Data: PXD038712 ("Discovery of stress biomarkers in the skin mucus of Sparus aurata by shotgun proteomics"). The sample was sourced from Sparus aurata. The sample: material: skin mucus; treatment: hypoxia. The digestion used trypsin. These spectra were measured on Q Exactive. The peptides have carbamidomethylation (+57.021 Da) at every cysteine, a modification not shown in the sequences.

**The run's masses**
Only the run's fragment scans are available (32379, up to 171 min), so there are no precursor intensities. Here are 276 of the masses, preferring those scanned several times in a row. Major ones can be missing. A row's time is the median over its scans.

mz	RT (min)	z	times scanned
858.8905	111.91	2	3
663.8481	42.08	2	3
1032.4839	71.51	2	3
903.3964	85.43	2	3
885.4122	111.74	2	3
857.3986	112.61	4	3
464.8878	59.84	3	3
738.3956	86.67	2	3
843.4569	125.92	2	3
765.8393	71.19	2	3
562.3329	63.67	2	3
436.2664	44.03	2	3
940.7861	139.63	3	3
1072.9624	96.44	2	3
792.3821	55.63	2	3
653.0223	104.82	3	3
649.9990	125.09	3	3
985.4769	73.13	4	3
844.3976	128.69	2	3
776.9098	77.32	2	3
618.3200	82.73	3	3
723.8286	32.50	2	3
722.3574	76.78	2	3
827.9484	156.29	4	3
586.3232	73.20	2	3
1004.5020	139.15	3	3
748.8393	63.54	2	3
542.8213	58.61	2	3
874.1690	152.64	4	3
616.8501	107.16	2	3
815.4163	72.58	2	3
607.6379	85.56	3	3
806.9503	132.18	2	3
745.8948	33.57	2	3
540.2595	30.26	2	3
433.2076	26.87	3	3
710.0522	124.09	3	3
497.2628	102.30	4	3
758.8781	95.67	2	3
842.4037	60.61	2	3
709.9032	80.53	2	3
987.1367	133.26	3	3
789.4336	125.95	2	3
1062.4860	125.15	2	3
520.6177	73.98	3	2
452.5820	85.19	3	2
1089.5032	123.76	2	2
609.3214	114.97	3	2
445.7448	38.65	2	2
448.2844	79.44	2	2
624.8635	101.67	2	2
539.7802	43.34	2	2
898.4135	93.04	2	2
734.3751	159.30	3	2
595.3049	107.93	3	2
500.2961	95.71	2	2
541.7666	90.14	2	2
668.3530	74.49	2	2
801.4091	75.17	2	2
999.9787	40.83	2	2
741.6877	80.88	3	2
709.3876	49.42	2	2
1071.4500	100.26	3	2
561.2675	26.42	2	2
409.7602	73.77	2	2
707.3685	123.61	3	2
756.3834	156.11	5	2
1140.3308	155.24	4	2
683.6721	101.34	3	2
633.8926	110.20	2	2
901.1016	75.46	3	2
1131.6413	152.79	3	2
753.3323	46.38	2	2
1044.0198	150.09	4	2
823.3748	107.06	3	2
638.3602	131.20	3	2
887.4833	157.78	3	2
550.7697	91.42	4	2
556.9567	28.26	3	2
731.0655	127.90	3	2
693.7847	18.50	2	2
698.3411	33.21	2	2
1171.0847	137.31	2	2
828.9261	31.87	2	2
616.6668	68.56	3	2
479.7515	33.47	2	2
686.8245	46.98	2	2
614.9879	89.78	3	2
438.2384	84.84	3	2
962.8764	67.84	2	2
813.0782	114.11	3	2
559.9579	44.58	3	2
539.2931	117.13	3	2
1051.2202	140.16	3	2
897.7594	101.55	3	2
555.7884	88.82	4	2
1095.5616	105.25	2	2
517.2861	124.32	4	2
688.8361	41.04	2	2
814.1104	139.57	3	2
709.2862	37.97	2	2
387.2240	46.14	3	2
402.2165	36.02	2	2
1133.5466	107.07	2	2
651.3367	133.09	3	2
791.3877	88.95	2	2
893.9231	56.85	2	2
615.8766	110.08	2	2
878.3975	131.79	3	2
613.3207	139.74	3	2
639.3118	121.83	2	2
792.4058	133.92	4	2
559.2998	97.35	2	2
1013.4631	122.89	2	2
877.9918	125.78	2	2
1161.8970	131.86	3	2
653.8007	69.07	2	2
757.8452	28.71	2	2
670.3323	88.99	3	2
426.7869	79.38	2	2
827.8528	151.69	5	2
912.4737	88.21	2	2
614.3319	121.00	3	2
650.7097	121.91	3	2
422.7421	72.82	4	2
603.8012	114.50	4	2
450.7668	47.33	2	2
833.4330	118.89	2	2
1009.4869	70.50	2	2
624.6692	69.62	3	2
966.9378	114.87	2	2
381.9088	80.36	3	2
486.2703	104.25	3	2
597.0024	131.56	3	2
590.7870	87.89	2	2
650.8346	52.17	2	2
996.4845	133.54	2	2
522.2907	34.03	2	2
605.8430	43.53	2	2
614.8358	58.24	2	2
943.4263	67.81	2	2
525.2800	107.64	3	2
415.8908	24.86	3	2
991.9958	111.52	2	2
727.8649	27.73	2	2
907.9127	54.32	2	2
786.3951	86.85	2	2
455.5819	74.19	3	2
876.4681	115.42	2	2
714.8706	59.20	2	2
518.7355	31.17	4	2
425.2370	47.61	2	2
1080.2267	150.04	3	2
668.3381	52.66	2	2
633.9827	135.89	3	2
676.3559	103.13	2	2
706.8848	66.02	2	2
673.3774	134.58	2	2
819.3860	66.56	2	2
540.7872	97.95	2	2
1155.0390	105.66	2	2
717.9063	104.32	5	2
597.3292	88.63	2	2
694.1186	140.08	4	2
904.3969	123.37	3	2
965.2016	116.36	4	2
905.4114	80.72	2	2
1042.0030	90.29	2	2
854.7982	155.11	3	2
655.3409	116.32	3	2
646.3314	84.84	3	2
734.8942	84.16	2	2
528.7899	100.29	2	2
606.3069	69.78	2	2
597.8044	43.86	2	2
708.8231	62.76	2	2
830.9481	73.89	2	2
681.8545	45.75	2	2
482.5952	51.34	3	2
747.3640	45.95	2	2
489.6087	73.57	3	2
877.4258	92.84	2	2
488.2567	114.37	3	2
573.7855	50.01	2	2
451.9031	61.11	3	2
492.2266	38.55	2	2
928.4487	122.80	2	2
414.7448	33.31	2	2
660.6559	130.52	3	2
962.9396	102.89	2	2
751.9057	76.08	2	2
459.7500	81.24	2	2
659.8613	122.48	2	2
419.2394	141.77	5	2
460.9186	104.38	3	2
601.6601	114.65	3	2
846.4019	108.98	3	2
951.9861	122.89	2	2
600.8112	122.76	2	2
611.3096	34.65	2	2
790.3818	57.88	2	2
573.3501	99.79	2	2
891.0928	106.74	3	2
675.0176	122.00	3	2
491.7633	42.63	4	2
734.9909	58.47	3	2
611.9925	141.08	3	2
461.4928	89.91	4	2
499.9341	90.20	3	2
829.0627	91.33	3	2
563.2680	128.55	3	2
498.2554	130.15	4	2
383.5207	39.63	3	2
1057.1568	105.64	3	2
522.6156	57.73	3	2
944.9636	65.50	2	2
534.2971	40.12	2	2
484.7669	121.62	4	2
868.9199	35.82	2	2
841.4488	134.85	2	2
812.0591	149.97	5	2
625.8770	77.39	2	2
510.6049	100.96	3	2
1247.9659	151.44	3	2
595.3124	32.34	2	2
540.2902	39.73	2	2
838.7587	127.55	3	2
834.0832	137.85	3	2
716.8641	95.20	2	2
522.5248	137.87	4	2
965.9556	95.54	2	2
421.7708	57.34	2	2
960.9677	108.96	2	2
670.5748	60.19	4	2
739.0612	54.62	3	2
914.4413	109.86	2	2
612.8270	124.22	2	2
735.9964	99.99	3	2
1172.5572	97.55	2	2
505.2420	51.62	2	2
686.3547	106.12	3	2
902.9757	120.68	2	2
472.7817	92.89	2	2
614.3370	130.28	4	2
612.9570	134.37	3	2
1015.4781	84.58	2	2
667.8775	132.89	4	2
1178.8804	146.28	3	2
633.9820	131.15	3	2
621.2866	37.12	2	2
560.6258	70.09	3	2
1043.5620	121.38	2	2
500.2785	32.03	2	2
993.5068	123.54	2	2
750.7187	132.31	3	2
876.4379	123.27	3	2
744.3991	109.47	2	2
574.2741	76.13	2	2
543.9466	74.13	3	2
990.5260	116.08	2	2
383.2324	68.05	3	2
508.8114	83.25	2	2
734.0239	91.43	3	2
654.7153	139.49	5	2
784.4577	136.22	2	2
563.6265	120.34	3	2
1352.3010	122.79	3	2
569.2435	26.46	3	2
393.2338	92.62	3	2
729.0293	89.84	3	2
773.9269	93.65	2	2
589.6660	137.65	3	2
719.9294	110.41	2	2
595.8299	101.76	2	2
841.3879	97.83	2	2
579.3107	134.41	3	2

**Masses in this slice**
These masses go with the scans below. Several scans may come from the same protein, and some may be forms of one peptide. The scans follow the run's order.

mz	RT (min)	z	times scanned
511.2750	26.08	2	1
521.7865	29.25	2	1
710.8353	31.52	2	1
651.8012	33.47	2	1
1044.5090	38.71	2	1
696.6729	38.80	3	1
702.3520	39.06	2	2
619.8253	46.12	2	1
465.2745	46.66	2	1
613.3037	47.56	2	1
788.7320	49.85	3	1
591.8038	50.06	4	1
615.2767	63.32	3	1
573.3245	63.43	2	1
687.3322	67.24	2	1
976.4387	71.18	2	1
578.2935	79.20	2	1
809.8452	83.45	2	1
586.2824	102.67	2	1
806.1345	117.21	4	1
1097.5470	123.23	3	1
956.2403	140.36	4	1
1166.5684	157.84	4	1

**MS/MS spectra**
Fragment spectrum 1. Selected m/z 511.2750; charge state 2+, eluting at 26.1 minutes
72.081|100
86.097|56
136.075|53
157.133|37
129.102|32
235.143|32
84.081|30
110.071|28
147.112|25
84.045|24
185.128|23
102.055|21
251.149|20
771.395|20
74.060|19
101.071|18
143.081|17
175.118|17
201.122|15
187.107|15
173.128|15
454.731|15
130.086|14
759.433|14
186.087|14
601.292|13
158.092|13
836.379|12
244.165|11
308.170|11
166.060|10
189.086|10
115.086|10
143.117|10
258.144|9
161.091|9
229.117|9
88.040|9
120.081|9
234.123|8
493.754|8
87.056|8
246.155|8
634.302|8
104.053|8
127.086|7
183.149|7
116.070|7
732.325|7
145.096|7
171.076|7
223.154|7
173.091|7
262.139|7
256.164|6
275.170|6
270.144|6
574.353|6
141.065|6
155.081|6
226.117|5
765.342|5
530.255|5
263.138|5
Fragment annotation:
175.118	y1
246.155	y2
601.292	y5
771.395	y7
454.731	y8(2+)
251.149	b2
308.170	b3
158.092	y1-NH3
223.154	a2
84.045	immonium E-H2O
86.097	immonium L/I
102.055	immonium E
110.071	immonium H
Interpretation: LHGLPEEAR (prob. 0.99)

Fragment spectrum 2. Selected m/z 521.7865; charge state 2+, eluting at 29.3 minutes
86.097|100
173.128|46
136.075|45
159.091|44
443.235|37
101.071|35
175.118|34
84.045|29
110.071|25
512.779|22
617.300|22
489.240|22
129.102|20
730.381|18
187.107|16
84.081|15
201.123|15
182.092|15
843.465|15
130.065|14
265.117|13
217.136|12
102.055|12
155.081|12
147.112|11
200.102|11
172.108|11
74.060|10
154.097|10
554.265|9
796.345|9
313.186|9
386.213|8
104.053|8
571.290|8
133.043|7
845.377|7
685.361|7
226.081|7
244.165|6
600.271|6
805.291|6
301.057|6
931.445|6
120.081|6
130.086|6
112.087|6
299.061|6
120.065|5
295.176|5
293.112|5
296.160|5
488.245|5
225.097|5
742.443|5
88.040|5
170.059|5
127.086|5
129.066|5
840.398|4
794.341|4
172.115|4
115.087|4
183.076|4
Fragment annotation:
175.118	y1
489.240	y4
617.300	y5
730.381	y6
843.465	y7
200.102	b2
313.186	b3
600.271	y5-NH3
182.092	b2-H2O
183.076	b2-NH3
295.176	b3-H2O
296.160	b3-NH3
101.071	a1
172.108	a2
512.779	precursor-H2O(2+)
84.045	immonium Q-NH3
86.097	immonium L/I
88.040	immonium D
112.087	immonium R-NH3
Interpretation: QALLQAQDR (prob. 0.99)

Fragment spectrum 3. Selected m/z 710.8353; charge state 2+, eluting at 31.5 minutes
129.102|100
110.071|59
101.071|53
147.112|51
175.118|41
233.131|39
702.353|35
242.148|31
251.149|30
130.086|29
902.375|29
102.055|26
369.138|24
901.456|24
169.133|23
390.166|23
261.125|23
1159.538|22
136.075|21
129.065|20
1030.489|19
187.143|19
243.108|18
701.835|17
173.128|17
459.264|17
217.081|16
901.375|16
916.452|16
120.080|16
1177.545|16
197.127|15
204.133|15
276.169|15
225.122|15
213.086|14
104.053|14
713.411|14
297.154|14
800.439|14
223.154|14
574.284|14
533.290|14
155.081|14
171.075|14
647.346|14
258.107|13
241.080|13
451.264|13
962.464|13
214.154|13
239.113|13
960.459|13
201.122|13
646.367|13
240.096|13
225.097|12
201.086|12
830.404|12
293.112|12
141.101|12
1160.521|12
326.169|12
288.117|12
Fragment annotation:
175.118	y1
459.264	y4
574.284	y5
702.353	y7
830.404	y8
901.456	y9
1030.489	y10
1159.538	y11
261.125	b2
390.166	b3
197.127	b2-CH4SO
326.169	b3-CH4SO
233.131	a2
101.071	immonium Q
102.055	immonium E
104.053	immonium M
Interpretation: M[Oxidation]LEEAQGADVQGR via the M+1 peak (prob. 0.80)

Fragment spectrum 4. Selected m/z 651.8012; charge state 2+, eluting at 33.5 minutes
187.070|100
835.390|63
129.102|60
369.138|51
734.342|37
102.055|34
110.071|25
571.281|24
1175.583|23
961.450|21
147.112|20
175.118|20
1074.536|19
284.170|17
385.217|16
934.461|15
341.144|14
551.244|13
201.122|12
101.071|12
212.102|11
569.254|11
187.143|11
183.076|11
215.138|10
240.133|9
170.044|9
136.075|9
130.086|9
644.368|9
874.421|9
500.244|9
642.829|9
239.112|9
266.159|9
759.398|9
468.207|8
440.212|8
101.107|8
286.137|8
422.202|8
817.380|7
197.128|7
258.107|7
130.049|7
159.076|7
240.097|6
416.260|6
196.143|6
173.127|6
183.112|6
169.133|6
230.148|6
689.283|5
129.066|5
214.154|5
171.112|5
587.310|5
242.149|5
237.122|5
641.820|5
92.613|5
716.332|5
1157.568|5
Fragment annotation:
147.112	y1
284.170	y2
385.217	y3
500.244	y4
571.281	y5
734.342	y6
835.390	y7
934.461	y8
183.076	b2
240.097	b3
369.138	b4
468.207	b5
569.254	b6
129.102	y1-H2O
130.086	y1-NH3
266.159	y2-H2O
716.332	y6-H2O
817.380	y7-H2O
551.244	b6-H2O
212.102	a3
341.144	a4
440.212	a5
129.066	internal-AG
159.076	internal-GE-CO
173.127	internal-VT-CO
183.112	internal-VT-H2O
187.070	internal-GE
201.122	internal-VT
239.112	internal-TH
258.107	internal-AGE
286.137	internal-GEV
101.071	immonium Q
101.107	immonium K
102.055	immonium E
110.071	immonium H
136.075	immonium Y
Interpretation: [Gln->pyro-Glu]-QAGEVTYADTHK (prob. 0.99)

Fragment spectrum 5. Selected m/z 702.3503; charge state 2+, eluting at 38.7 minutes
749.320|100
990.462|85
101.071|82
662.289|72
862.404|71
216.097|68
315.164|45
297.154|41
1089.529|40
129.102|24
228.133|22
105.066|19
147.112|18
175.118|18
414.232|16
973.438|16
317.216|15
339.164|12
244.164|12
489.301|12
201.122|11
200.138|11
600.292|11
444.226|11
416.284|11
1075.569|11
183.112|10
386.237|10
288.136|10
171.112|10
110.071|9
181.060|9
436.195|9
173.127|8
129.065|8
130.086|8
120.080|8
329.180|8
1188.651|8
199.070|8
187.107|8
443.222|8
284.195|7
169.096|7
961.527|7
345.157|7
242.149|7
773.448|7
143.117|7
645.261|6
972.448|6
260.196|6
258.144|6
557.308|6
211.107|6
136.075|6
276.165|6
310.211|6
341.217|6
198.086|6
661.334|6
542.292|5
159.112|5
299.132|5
Fragment annotation:
175.118	y1
276.165	y2
436.195	y3
662.289	y5
749.320	y6
862.404	y7
990.462	y8
1089.529	y9
187.107	b2
315.164	b3
414.232	b4
542.292	b5
645.261	y5-NH3
972.448	y8-H2O
973.438	y8-NH3
600.292	y10-H2O(2+)
169.096	b2-H2O
297.154	b3-H2O
159.112	a2
386.237	a4
173.127	internal-LS-CO
183.112	internal-LS-H2O
198.086	internal-SQ-H2O
200.138	internal-QV-CO
201.122	internal-LS
216.097	internal-SQ
228.133	internal-QV
242.149	internal-QL
329.180	internal-QLS
341.217	internal-VQL
443.222	internal-SQVQ
101.071	immonium Q
Interpretation: VSQVQLSPECTR (prob. 0.99)

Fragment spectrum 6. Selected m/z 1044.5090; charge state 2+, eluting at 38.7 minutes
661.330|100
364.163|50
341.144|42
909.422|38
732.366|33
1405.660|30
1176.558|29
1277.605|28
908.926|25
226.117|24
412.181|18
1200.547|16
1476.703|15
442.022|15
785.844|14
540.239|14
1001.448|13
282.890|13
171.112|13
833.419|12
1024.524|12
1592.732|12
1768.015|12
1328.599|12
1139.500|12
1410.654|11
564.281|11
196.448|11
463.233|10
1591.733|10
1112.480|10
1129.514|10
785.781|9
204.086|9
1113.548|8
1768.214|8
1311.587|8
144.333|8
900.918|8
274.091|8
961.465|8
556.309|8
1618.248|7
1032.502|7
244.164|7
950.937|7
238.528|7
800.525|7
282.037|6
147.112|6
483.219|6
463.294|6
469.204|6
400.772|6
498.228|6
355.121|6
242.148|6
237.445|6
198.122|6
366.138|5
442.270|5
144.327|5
Fragment annotation:
147.112	y1
364.163	y3
463.233	y4
564.281	y5
661.330	y6
732.366	y7
833.419	y8
961.465	y9
1032.502	y10
1176.558	y12
1277.605	y13
1405.660	y15
1476.703	y16
1591.733	y17
908.926	y19(2+)
171.112	b2
950.937	y20-NH3(2+)
1410.654	b16-NH3
244.164	a3
198.122	internal-PQ-CO
226.117	internal-PQ
341.144	internal-PQD
412.181	internal-PQDA
469.204	internal-PQDAG
540.239	internal-PQDAGA
909.422	y19(2+) M+1
1592.732	y17 M+1
Interpretation: VATPQDAGATGSAQTAPTVCGK (prob. 0.99)

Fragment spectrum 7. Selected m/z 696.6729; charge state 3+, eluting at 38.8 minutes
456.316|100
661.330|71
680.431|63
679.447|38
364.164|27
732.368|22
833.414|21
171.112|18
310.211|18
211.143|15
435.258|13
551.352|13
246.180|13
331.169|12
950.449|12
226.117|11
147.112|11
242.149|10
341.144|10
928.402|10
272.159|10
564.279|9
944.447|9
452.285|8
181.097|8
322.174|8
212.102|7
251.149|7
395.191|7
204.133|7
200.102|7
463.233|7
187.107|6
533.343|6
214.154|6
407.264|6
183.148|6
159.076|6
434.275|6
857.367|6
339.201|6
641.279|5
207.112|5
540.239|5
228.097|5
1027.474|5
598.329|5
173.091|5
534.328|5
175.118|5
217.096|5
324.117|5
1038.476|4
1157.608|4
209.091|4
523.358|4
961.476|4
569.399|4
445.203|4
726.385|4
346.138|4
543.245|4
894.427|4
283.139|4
Same neutral mass as scan 6, at another charge and at about the same time. Shared peaks include that scan's y1, y3, y4, y5, y6, y7, y8 and y9.
Fragment annotation:
147.112	y1
204.133	y2
364.164	y3
463.233	y4
564.279	y5
661.330	y6
331.169	y6(2+)
732.368	y7
833.414	y8
961.476	y9
171.112	b2
272.159	b3
187.107	y2-NH3
944.447	y9-NH3
950.449	y20-H2O(2+)
894.427	b10-H2O
1038.476	b12-H2O
200.102	internal-AGA
341.144	internal-PQD
540.239	internal-PQDAGA
Interpretation: VATPQDAGATGSAQTAPTVCGK (prob. 0.99)

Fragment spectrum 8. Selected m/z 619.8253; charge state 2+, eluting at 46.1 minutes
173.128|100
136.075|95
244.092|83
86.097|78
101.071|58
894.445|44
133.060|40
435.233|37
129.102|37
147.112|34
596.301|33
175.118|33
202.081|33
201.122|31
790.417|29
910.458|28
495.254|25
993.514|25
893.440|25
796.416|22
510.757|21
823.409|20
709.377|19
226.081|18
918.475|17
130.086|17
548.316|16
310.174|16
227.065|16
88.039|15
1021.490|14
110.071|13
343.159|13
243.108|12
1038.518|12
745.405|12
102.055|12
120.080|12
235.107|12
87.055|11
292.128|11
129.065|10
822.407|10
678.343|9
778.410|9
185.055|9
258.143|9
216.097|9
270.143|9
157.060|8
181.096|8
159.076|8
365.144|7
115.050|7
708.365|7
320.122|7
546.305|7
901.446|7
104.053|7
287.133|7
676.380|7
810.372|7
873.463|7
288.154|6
Fragment annotation:
147.112	y1
310.174	y2
495.254	y4
596.301	y5
796.416	y7
910.458	y8
1038.518	y9
201.122	b2
129.102	y1-H2O
130.086	y1-NH3
778.410	y7-H2O
893.440	y8-NH3
1021.490	y9-NH3
510.757	y9-H2O(2+)
173.128	a2
159.076	internal-TG
202.081	internal-NS
243.108	internal-QN
287.133	internal-TGQ
292.128	internal-QY
86.097	immonium L/I
87.055	immonium N
101.071	immonium Q
136.075	immonium Y
Interpretation: SLQNSLTGQYK (prob. 0.99)

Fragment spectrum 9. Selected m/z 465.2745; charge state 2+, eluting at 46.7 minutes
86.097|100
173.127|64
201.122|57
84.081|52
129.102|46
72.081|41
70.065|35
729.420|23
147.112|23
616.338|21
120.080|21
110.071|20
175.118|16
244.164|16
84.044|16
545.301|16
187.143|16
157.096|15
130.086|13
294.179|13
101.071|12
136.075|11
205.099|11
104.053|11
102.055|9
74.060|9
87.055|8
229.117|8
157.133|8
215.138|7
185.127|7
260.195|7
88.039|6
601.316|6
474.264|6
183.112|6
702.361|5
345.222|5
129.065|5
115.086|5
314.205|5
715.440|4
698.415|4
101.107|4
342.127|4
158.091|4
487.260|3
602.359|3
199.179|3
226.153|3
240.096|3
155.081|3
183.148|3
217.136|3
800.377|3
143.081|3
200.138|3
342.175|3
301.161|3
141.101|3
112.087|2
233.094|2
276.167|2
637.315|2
Fragment annotation:
175.118	y1
345.222	y3
474.264	y4
545.301	y5
616.338	y6
729.420	y7
201.122	b2
314.205	b3
158.091	y1-NH3
183.112	b2-H2O
173.127	a2
115.086	internal-AA-CO
143.081	internal-AA
157.133	internal-LA-CO
185.127	internal-LA
72.081	immonium V
84.044	immonium E-H2O
86.097	immonium L/I
102.055	immonium E
112.087	immonium R-NH3
Interpretation: SILAAEAVR (prob. 0.99)

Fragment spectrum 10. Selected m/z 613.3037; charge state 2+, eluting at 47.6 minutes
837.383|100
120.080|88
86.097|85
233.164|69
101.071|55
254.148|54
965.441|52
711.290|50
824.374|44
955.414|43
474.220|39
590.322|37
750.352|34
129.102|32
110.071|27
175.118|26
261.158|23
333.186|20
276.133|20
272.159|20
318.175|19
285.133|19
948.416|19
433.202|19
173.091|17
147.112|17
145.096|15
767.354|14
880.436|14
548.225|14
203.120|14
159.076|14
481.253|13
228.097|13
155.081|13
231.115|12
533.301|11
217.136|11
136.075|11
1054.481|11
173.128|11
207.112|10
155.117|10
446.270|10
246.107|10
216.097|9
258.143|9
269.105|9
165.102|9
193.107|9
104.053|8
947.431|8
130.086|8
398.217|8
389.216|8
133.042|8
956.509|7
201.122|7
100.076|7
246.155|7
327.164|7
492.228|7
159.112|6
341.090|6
Fragment annotation:
175.118	y1
246.155	y2
333.186	y3
446.270	y4
533.301	y5
590.322	y6
750.352	y7
837.383	y8
965.441	y9
261.158	b2
389.216	b3
947.431	y9-H2O
948.416	y9-NH3
474.220	y9-H2O(2+)
233.164	a2
159.076	internal-SA
173.128	internal-SL-CO
201.122	internal-SL
216.097	internal-QS
258.143	internal-GSL
276.133	internal-FQ
86.097	immonium L/I
101.071	immonium Q
120.080	immonium F
133.042	immonium C(cam)
Interpretation: LFQSCGSLSAR (prob. 0.99)
Probable second peptide in the scan: ATVMIYDDGNK (2+), giving y1 147.112, b2 173.091, b3 272.159, y3 318.175, y4 433.202, y5 548.225, y6 711.290, y7 824.374, y8 955.414, y9 1054.481

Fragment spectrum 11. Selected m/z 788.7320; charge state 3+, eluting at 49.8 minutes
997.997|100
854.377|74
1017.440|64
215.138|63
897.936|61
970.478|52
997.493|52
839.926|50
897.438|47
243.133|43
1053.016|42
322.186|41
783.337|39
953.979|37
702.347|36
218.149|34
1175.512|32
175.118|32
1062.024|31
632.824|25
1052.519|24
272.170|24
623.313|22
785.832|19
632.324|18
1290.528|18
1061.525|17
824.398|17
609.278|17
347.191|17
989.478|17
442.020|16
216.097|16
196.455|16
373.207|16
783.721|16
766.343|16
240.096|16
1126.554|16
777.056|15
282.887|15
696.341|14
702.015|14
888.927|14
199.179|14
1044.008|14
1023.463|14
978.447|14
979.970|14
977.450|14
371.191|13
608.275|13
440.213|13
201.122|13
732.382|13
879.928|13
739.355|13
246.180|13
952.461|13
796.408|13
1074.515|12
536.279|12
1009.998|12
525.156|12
Fragment annotation:
218.149	y2
347.191	y3
970.478	y9
632.324	y11(2+)
732.382	y13(2+)
796.408	y14(2+)
839.926	y15(2+)
897.438	y16(2+)
953.979	y17(2+)
997.493	y18(2+)
1061.525	y19(2+)
243.133	b2
371.191	b3
201.122	y2-NH3
952.461	y9-H2O
623.313	y11-H2O(2+)
888.927	y16-NH3(2+)
1052.519	y19-H2O(2+)
1053.016	y19-NH3(2+)
440.213	b4-H2O
215.138	a2
632.824	y11(2+) M+1
897.936	y16(2+) M+1
997.997	y18(2+) M+1
1062.024	y19(2+) M+1
Interpretation: LEQSLDSQSLHRPPNSLDEAK (prob. 0.99)

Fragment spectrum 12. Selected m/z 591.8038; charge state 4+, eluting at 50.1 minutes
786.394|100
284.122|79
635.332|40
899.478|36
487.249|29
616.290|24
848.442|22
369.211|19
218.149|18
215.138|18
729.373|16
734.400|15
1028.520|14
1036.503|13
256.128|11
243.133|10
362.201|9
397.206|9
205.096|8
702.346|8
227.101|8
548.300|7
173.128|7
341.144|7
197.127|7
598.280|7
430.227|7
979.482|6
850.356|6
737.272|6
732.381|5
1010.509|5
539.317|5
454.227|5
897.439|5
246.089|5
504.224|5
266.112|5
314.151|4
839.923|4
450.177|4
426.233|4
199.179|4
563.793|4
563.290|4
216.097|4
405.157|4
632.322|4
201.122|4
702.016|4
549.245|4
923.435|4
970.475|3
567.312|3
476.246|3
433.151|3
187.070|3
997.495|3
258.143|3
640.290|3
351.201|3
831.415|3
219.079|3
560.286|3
The same neutral mass as scan 11, at another charge and at about the same time. Recurring here: scan 11's b2, y2, y9, y11(2+), y13(2+), y15(2+), y16(2+) and y18(2+).
Fragment annotation:
218.149	y2
970.475	y9
563.793	y10(2+)
632.322	y11(2+)
732.381	y13(2+)
839.923	y15(2+)
560.286	y15(3+)
897.439	y16(2+)
997.495	y18(2+)
243.133	b2
201.122	y2-NH3
831.415	y15-NH3(2+)
786.394	b14-NH3(2+)
215.138	a2
Interpretation: LEQSLDSQSLHRPPNSLDEAK (prob. 0.90)
Probable second peptide in the scan: FGMNVSSVSQK (2+), giving b2 205.096, y3 362.201, b4 450.177, y5 548.300, b5 549.245, y6 635.332, y7 734.400, y8 848.442, y9 979.482, y10 1036.503

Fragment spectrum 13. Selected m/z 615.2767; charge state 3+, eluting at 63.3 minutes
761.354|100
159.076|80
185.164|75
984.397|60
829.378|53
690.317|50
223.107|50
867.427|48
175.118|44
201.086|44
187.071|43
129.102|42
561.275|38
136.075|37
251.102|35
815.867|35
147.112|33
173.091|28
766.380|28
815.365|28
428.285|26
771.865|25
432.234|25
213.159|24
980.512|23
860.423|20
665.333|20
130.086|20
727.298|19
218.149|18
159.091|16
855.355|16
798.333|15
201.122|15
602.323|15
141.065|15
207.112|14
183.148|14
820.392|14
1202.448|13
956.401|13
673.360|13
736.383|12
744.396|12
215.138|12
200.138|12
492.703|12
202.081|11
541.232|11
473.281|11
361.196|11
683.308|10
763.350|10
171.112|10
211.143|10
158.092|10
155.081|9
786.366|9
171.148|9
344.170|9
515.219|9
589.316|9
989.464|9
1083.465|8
Fragment annotation:
175.118	y1
361.196	y2
432.234	y3
561.275	y4
690.317	y5
761.354	y6
860.423	y7
989.464	y8
771.865	y13(2+)
829.378	y14(2+)
187.071	b2
515.219	b5
727.298	b7
855.355	b8
984.397	b9
492.703	b9(2+)
1083.465	b10
158.092	y1-NH3
344.170	y2-NH3
763.350	y13-NH3(2+)
159.076	a2
956.401	a9
171.112	internal-VA
173.091	internal-AE-CO
201.086	internal-AE
159.091	immonium W
Interpretation: DADGRPDQEVAEEAWR (prob. 0.99)

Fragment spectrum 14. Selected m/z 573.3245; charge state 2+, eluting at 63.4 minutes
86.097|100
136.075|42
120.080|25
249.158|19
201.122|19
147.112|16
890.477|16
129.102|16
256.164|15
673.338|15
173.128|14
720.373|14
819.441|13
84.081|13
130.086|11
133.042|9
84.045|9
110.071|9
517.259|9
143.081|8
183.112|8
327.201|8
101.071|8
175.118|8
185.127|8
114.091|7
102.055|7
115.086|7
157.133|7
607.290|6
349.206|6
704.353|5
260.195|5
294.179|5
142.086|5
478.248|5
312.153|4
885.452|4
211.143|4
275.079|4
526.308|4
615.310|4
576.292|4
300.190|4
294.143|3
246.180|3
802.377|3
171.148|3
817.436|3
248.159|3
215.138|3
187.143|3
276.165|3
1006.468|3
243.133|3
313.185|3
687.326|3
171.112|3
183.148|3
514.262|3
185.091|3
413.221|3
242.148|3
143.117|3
Fragment annotation:
147.112	y1
248.159	y2
349.206	y3
478.248	y4
607.290	y5
720.373	y6
819.441	y7
890.477	y8
143.081	b2
256.164	b3
327.201	b4
129.102	y1-H2O
130.086	y1-NH3
115.086	a2
84.045	immonium E-H2O
84.081	immonium K-NH3
86.097	immonium L/I
102.055	immonium E
Interpretation: AAIAVLEETTK (prob. 0.99)
Probable second peptide in the scan: YIGGCCGFEPYHTR (3+), giving y1 175.118, y2 276.165, y3 413.221, y5 673.338, y6 802.377, y8 1006.468

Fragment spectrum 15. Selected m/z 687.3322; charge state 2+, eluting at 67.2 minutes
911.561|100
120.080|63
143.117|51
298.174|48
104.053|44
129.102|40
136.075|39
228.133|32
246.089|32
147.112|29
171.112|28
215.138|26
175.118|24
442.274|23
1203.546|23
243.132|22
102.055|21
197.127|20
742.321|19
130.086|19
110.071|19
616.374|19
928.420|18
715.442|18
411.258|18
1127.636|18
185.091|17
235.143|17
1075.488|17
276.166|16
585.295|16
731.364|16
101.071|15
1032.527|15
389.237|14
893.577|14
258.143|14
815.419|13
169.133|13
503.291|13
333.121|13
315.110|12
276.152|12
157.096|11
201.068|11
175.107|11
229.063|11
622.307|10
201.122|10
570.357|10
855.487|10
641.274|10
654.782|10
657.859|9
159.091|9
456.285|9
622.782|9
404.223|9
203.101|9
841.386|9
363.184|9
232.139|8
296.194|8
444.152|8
Fragment annotation:
147.112	y1
276.152	y2
363.184	y3
641.274	y5
742.321	y6
841.386	y7
928.420	y8
1075.488	y9
1203.546	y11
171.112	b2
228.133	b3
129.102	y1-H2O
130.086	y1-NH3
258.143	y2-H2O
143.117	a2
102.055	immonium E
120.080	immonium F
136.075	immonium Y
Interpretation: AVGAFSVTYDSEK (prob. 0.99)
Probable second peptide in the scan: MNSEPVVIVSAAR (2+), giving y1 175.118, b2 246.089, b3 333.121, y4 404.223, y5 503.291, y6 616.374, y7 715.442, y9 911.561, y11 1127.636

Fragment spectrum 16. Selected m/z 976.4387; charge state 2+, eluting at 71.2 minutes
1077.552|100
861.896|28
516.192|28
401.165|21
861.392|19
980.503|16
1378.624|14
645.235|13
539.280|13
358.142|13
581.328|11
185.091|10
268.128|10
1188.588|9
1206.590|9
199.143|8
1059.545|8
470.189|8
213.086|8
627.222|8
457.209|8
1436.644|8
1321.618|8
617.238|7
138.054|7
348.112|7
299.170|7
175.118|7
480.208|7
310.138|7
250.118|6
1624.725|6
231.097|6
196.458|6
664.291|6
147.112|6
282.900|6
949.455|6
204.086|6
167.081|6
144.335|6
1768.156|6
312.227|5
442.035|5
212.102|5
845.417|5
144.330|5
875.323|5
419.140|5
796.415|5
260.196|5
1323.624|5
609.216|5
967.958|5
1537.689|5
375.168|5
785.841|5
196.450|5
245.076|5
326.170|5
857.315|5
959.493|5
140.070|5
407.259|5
Fragment annotation:
147.112	y1
260.196	y2
407.259	y3
581.328	y5
796.415	y8
980.503	y10
1077.552	y11
539.280	y11(2+)
1206.590	y12
1321.618	y13
1436.644	y14
1537.689	y15
1624.725	y16
861.392	y17(2+)
231.097	b2
875.323	b8
1059.545	y11-H2O
1188.588	y12-H2O
213.086	b2-H2O
310.138	b3-H2O
857.315	b8-H2O
167.081	internal-PS-H2O
185.091	internal-PS
245.076	internal-DE
401.165	internal-PSTD
419.140	internal-STDD
516.192	internal-PSTDD
645.235	internal-PSTDDE
861.896	y17(2+) M+1
Interpretation: ETPSTDDEPPSGSASSFLK (prob. 0.99)

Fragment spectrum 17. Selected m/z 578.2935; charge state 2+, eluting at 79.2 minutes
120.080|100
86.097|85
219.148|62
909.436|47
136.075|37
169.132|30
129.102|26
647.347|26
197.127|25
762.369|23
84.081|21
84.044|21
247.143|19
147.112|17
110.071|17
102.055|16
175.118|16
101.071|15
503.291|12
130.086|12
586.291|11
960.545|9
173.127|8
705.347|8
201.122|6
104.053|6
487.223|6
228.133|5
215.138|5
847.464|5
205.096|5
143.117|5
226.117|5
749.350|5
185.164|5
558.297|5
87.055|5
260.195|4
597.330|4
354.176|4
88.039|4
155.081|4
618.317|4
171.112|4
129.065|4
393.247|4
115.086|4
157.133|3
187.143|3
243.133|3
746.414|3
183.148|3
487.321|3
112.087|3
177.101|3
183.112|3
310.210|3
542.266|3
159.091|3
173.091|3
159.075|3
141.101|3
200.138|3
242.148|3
Fragment annotation:
175.118	y1
503.291	y4
618.317	y5
705.347	y6
762.369	y7
909.436	y8
247.143	b2
219.148	a2
173.127	internal-SL-CO
177.101	internal-FG-CO
183.112	internal-SL-H2O
201.122	internal-SL
205.096	internal-FG
242.148	internal-LQ
84.044	immonium Q-NH3
86.097	immonium L/I
88.039	immonium D
101.071	immonium Q
112.087	immonium R-NH3
120.080	immonium F
Interpretation: FVFGSDSLQR (prob. 0.99)

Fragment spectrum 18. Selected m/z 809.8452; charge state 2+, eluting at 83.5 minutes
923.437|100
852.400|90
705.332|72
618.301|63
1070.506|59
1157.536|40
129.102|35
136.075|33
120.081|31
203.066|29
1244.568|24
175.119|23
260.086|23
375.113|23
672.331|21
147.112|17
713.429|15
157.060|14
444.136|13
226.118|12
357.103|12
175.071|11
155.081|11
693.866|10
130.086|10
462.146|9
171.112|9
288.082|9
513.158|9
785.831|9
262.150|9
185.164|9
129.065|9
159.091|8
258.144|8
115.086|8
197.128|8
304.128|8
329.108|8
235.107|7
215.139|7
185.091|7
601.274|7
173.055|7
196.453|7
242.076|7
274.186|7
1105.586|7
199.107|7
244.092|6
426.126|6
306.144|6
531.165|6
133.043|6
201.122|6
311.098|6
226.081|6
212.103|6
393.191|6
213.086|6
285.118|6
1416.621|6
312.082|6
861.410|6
Fragment annotation:
175.119	y1
262.150	y2
393.191	y3
618.301	y5
705.332	y6
852.400	y7
923.437	y8
1070.506	y9
1157.536	y10
1244.568	y11
1416.621	y13
203.066	b2
260.086	b3
375.113	b4
462.146	b5
601.274	y5-NH3
242.076	b3-H2O
357.103	b4-H2O
444.136	b5-H2O
531.165	b6-H2O
175.071	a2
173.055	internal-DG
185.091	internal-SP
226.118	internal-PQ
235.107	internal-SF
288.082	internal-DGD
306.144	internal-SFA
120.081	immonium F
Interpretation: SDGDSSFAFSPQMSR (prob. 0.99)

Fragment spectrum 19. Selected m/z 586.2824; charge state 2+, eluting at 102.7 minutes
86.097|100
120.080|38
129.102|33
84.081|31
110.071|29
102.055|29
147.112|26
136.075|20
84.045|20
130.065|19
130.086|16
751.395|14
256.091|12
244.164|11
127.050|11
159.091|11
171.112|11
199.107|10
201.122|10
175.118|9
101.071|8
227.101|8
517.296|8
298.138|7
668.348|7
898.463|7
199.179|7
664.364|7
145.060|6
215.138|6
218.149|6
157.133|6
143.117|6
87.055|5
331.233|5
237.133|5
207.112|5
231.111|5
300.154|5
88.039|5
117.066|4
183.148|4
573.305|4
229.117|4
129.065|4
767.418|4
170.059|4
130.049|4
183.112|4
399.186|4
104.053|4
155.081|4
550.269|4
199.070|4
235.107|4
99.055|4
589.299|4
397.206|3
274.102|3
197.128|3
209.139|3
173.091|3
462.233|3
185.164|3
Fragment annotation:
147.112	y1
218.149	y2
331.233	y3
517.296	y5
664.364	y6
751.395	y7
898.463	y8
145.060	b2
274.102	b3
129.102	y1-H2O
130.086	y1-NH3
201.122	y2-NH3
127.050	b2-H2O
256.091	b3-H2O
117.066	a2
207.112	internal-FS-CO
229.117	internal-DL
235.107	internal-FS
300.154	internal-ADL
84.045	immonium E-H2O
84.081	immonium K-NH3
86.097	immonium L/I
88.039	immonium D
102.055	immonium E
120.080	immonium F
Interpretation: GSEFSFADLAK (prob. 0.99)

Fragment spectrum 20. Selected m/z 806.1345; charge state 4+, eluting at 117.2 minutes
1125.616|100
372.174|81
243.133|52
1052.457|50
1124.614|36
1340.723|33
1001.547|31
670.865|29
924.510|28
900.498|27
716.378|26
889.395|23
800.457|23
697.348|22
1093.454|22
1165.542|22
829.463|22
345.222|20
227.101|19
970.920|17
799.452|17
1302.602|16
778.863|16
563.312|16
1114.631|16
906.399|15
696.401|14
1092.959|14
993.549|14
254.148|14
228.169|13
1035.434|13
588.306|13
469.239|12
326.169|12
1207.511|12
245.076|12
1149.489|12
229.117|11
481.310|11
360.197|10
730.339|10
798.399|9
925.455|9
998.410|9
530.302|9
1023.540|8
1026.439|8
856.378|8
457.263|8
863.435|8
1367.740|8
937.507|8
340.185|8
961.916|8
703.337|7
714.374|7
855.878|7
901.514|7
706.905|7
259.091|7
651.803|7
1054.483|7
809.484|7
Fragment annotation:
345.222	y3
588.306	y5
703.337	y6
889.395	y8
1052.457	y9
1165.542	y10
1302.602	y11
651.803	y11(2+)
855.878	y14(2+)
906.399	y15(2+)
970.920	y16(2+)
1035.434	y17(2+)
1092.959	y18(2+)
1149.489	y19(2+)
228.169	b2
481.310	b5
696.401	b7
809.484	b8
924.510	b9
961.916	y16-H2O(2+)
1026.439	y17-H2O(2+)
697.348	b13-NH3(2+)
254.148	internal-VPG
469.239	internal-PGVTN
856.378	y14(2+) M+1
1093.454	y18(2+) M+1
Interpretation: KVPGVTNIDLDEETCTFHIYGEDQDAVR (prob. 0.99)
Probable second peptide in the scan: SANPELTAIWAVGQR (2+), giving y3 360.197, y5 530.302, y6 716.378, y7 829.463, y8 900.498, y9 1001.547, y10 1114.631, y12 1340.723

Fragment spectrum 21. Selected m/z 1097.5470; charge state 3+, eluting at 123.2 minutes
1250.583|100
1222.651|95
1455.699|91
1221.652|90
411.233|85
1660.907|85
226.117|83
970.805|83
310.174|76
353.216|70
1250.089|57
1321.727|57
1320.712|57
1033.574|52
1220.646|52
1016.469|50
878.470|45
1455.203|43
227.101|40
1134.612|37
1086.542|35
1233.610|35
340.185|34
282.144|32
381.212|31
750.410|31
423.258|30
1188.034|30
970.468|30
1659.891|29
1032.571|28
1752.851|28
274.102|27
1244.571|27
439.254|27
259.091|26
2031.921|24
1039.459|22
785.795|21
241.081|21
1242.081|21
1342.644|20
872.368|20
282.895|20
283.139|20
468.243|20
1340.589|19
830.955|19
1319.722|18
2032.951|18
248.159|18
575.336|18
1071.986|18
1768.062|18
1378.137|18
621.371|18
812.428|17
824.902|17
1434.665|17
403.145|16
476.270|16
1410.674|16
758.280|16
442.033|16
Fragment annotation: none made
Interpretation: unidentified

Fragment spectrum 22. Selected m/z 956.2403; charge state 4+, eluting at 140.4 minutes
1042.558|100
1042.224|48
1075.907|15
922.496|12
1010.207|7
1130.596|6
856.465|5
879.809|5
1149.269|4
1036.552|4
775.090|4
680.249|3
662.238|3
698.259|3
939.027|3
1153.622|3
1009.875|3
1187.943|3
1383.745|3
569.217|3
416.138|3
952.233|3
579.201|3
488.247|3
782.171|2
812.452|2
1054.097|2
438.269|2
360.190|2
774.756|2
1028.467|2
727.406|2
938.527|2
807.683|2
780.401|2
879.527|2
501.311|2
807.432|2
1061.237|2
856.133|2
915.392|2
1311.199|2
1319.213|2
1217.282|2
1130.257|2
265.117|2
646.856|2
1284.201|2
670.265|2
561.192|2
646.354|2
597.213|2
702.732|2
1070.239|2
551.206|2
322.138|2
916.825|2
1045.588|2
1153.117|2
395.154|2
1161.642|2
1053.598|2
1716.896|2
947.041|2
Fragment annotation:
501.311	y4
727.406	y6
947.041	y16(2+)
1053.598	y19(2+)
702.732	y19(3+)
1161.642	y21(2+)
774.756	y21(3+)
812.452	y22(3+)
856.133	y23(3+)
1319.213	y24(2+)
879.809	y24(3+)
922.496	y25(3+)
1009.875	y27(3+)
1042.224	y28(3+)
1075.907	y29(3+)
1130.257	y30(3+)
1149.269	y31(3+)
597.213	b6
698.259	b7
938.527	y16-NH3(2+)
1153.117	y21-NH3(2+)
416.138	b5-H2O
579.201	b6-H2O
680.249	b7-H2O
569.217	a6
670.265	a7
322.138	internal-GYT
360.190	internal-PYV
488.247	internal-PYVQ
775.090	y21(3+) M+1
856.465	y23(3+) M+1
939.027	y16-NH3(2+) M+1
1010.207	y27(3+) M+1
1042.558	y28(3+) M+1
1054.097	y19(2+) M+1
1130.596	y30(3+) M+1
1153.622	y21-NH3(2+) M+1
Interpretation: SSSDGYTPYVQAMLSEGGVPQRPVVFVSRPELVNR (prob. 0.90)

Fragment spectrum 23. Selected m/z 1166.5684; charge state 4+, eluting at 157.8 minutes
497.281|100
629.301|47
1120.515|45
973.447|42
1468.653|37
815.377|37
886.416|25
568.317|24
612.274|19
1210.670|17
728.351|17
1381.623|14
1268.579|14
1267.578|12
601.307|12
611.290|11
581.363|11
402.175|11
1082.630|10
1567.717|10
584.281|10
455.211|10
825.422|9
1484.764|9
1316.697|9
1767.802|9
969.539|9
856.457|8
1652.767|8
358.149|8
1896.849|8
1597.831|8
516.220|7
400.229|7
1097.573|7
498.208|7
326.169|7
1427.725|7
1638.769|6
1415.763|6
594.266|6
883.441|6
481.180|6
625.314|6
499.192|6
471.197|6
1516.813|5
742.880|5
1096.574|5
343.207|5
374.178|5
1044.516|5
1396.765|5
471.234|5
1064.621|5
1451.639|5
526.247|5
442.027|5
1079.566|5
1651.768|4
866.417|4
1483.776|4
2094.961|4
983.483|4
Fragment annotation: none made
Interpretation: unknown

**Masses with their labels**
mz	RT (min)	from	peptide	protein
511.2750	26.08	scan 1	LHGLPEEAR	APAF1
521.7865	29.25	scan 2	QALLQAQDR	APAF1
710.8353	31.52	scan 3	M[Oxidation]LEEAQGADVQGR via the M+1 peak (uncertain)	ncl, if the peptide is right
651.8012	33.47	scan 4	[Gln->pyro-Glu]-QAGEVTYADTHK	a variant or close relative of SRSF5
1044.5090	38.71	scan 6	VATPQDAGATGSAQTAPTVCGK	RANBP2
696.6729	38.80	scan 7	VATPQDAGATGSAQTAPTVCGK	RANBP2
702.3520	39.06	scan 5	VSQVQLSPECTR	GPC1
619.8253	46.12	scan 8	SLQNSLTGQYK	GPC1
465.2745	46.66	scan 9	SILAAEAVR	APAF1
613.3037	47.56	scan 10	LFQSCGSLSAR	GPC1
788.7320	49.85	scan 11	LEQSLDSQSLHRPPNSLDEAK	APAF1
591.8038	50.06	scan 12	LEQSLDSQSLHRPPNSLDEAK	APAF1
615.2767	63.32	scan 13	DADGRPDQEVAEEAWR	USP11
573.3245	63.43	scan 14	AAIAVLEETTK	RANBP2
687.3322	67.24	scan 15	AVGAFSVTYDSEK	FMR1
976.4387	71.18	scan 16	ETPSTDDEPPSGSASSFLK	RANBP2
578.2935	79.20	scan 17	FVFGSDSLQR	RANBP2
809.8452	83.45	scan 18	SDGDSSFAFSPQMSR	RANBP2
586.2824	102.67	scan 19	GSEFSFADLAK	RANBP2
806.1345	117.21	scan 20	KVPGVTNIDLDEETCTFHIYGEDQDAVR	FMR1
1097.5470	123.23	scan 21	unknown	-
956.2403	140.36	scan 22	SSSDGYTPYVQAMLSEGGVPQRPVVFVSRPELVNR	APAF1
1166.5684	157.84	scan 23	unknown	-

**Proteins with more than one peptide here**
- Scans 1, 2, 9, 11, 12 and 22: 5 peptides of Apoptotic protease-activating factor 1 (APAF1, A0A671VQ00). These scans cover residues 103-137, 163-171, 208-228, 307-315 and 583-591 of its 1239 residues.
- Scans 5, 8 and 10: 3 peptides of Glypican-1 (GPC1, A0A671XN67). These scans cover residues 93-103, 236-247 and 340-350 of its 551 residues.
- Scans 6, 7, 14, 16, 17, 18 and 19: 6 peptides of E3 SUMO-protein ligase RanBP2 (RANBP2, A0A671X3V7). These scans cover residues 1765-1783, 1815-1825, 2326-2358, 2390-2399 and 2908-2922 of its 3092 residues.
- Scans 15 and 20: 2 peptides of Fragile X messenger ribonucleoprotein 1 (FMR1, A0A671Y8S7). These scans cover residues 153-165 and 246-273 of its 599 residues.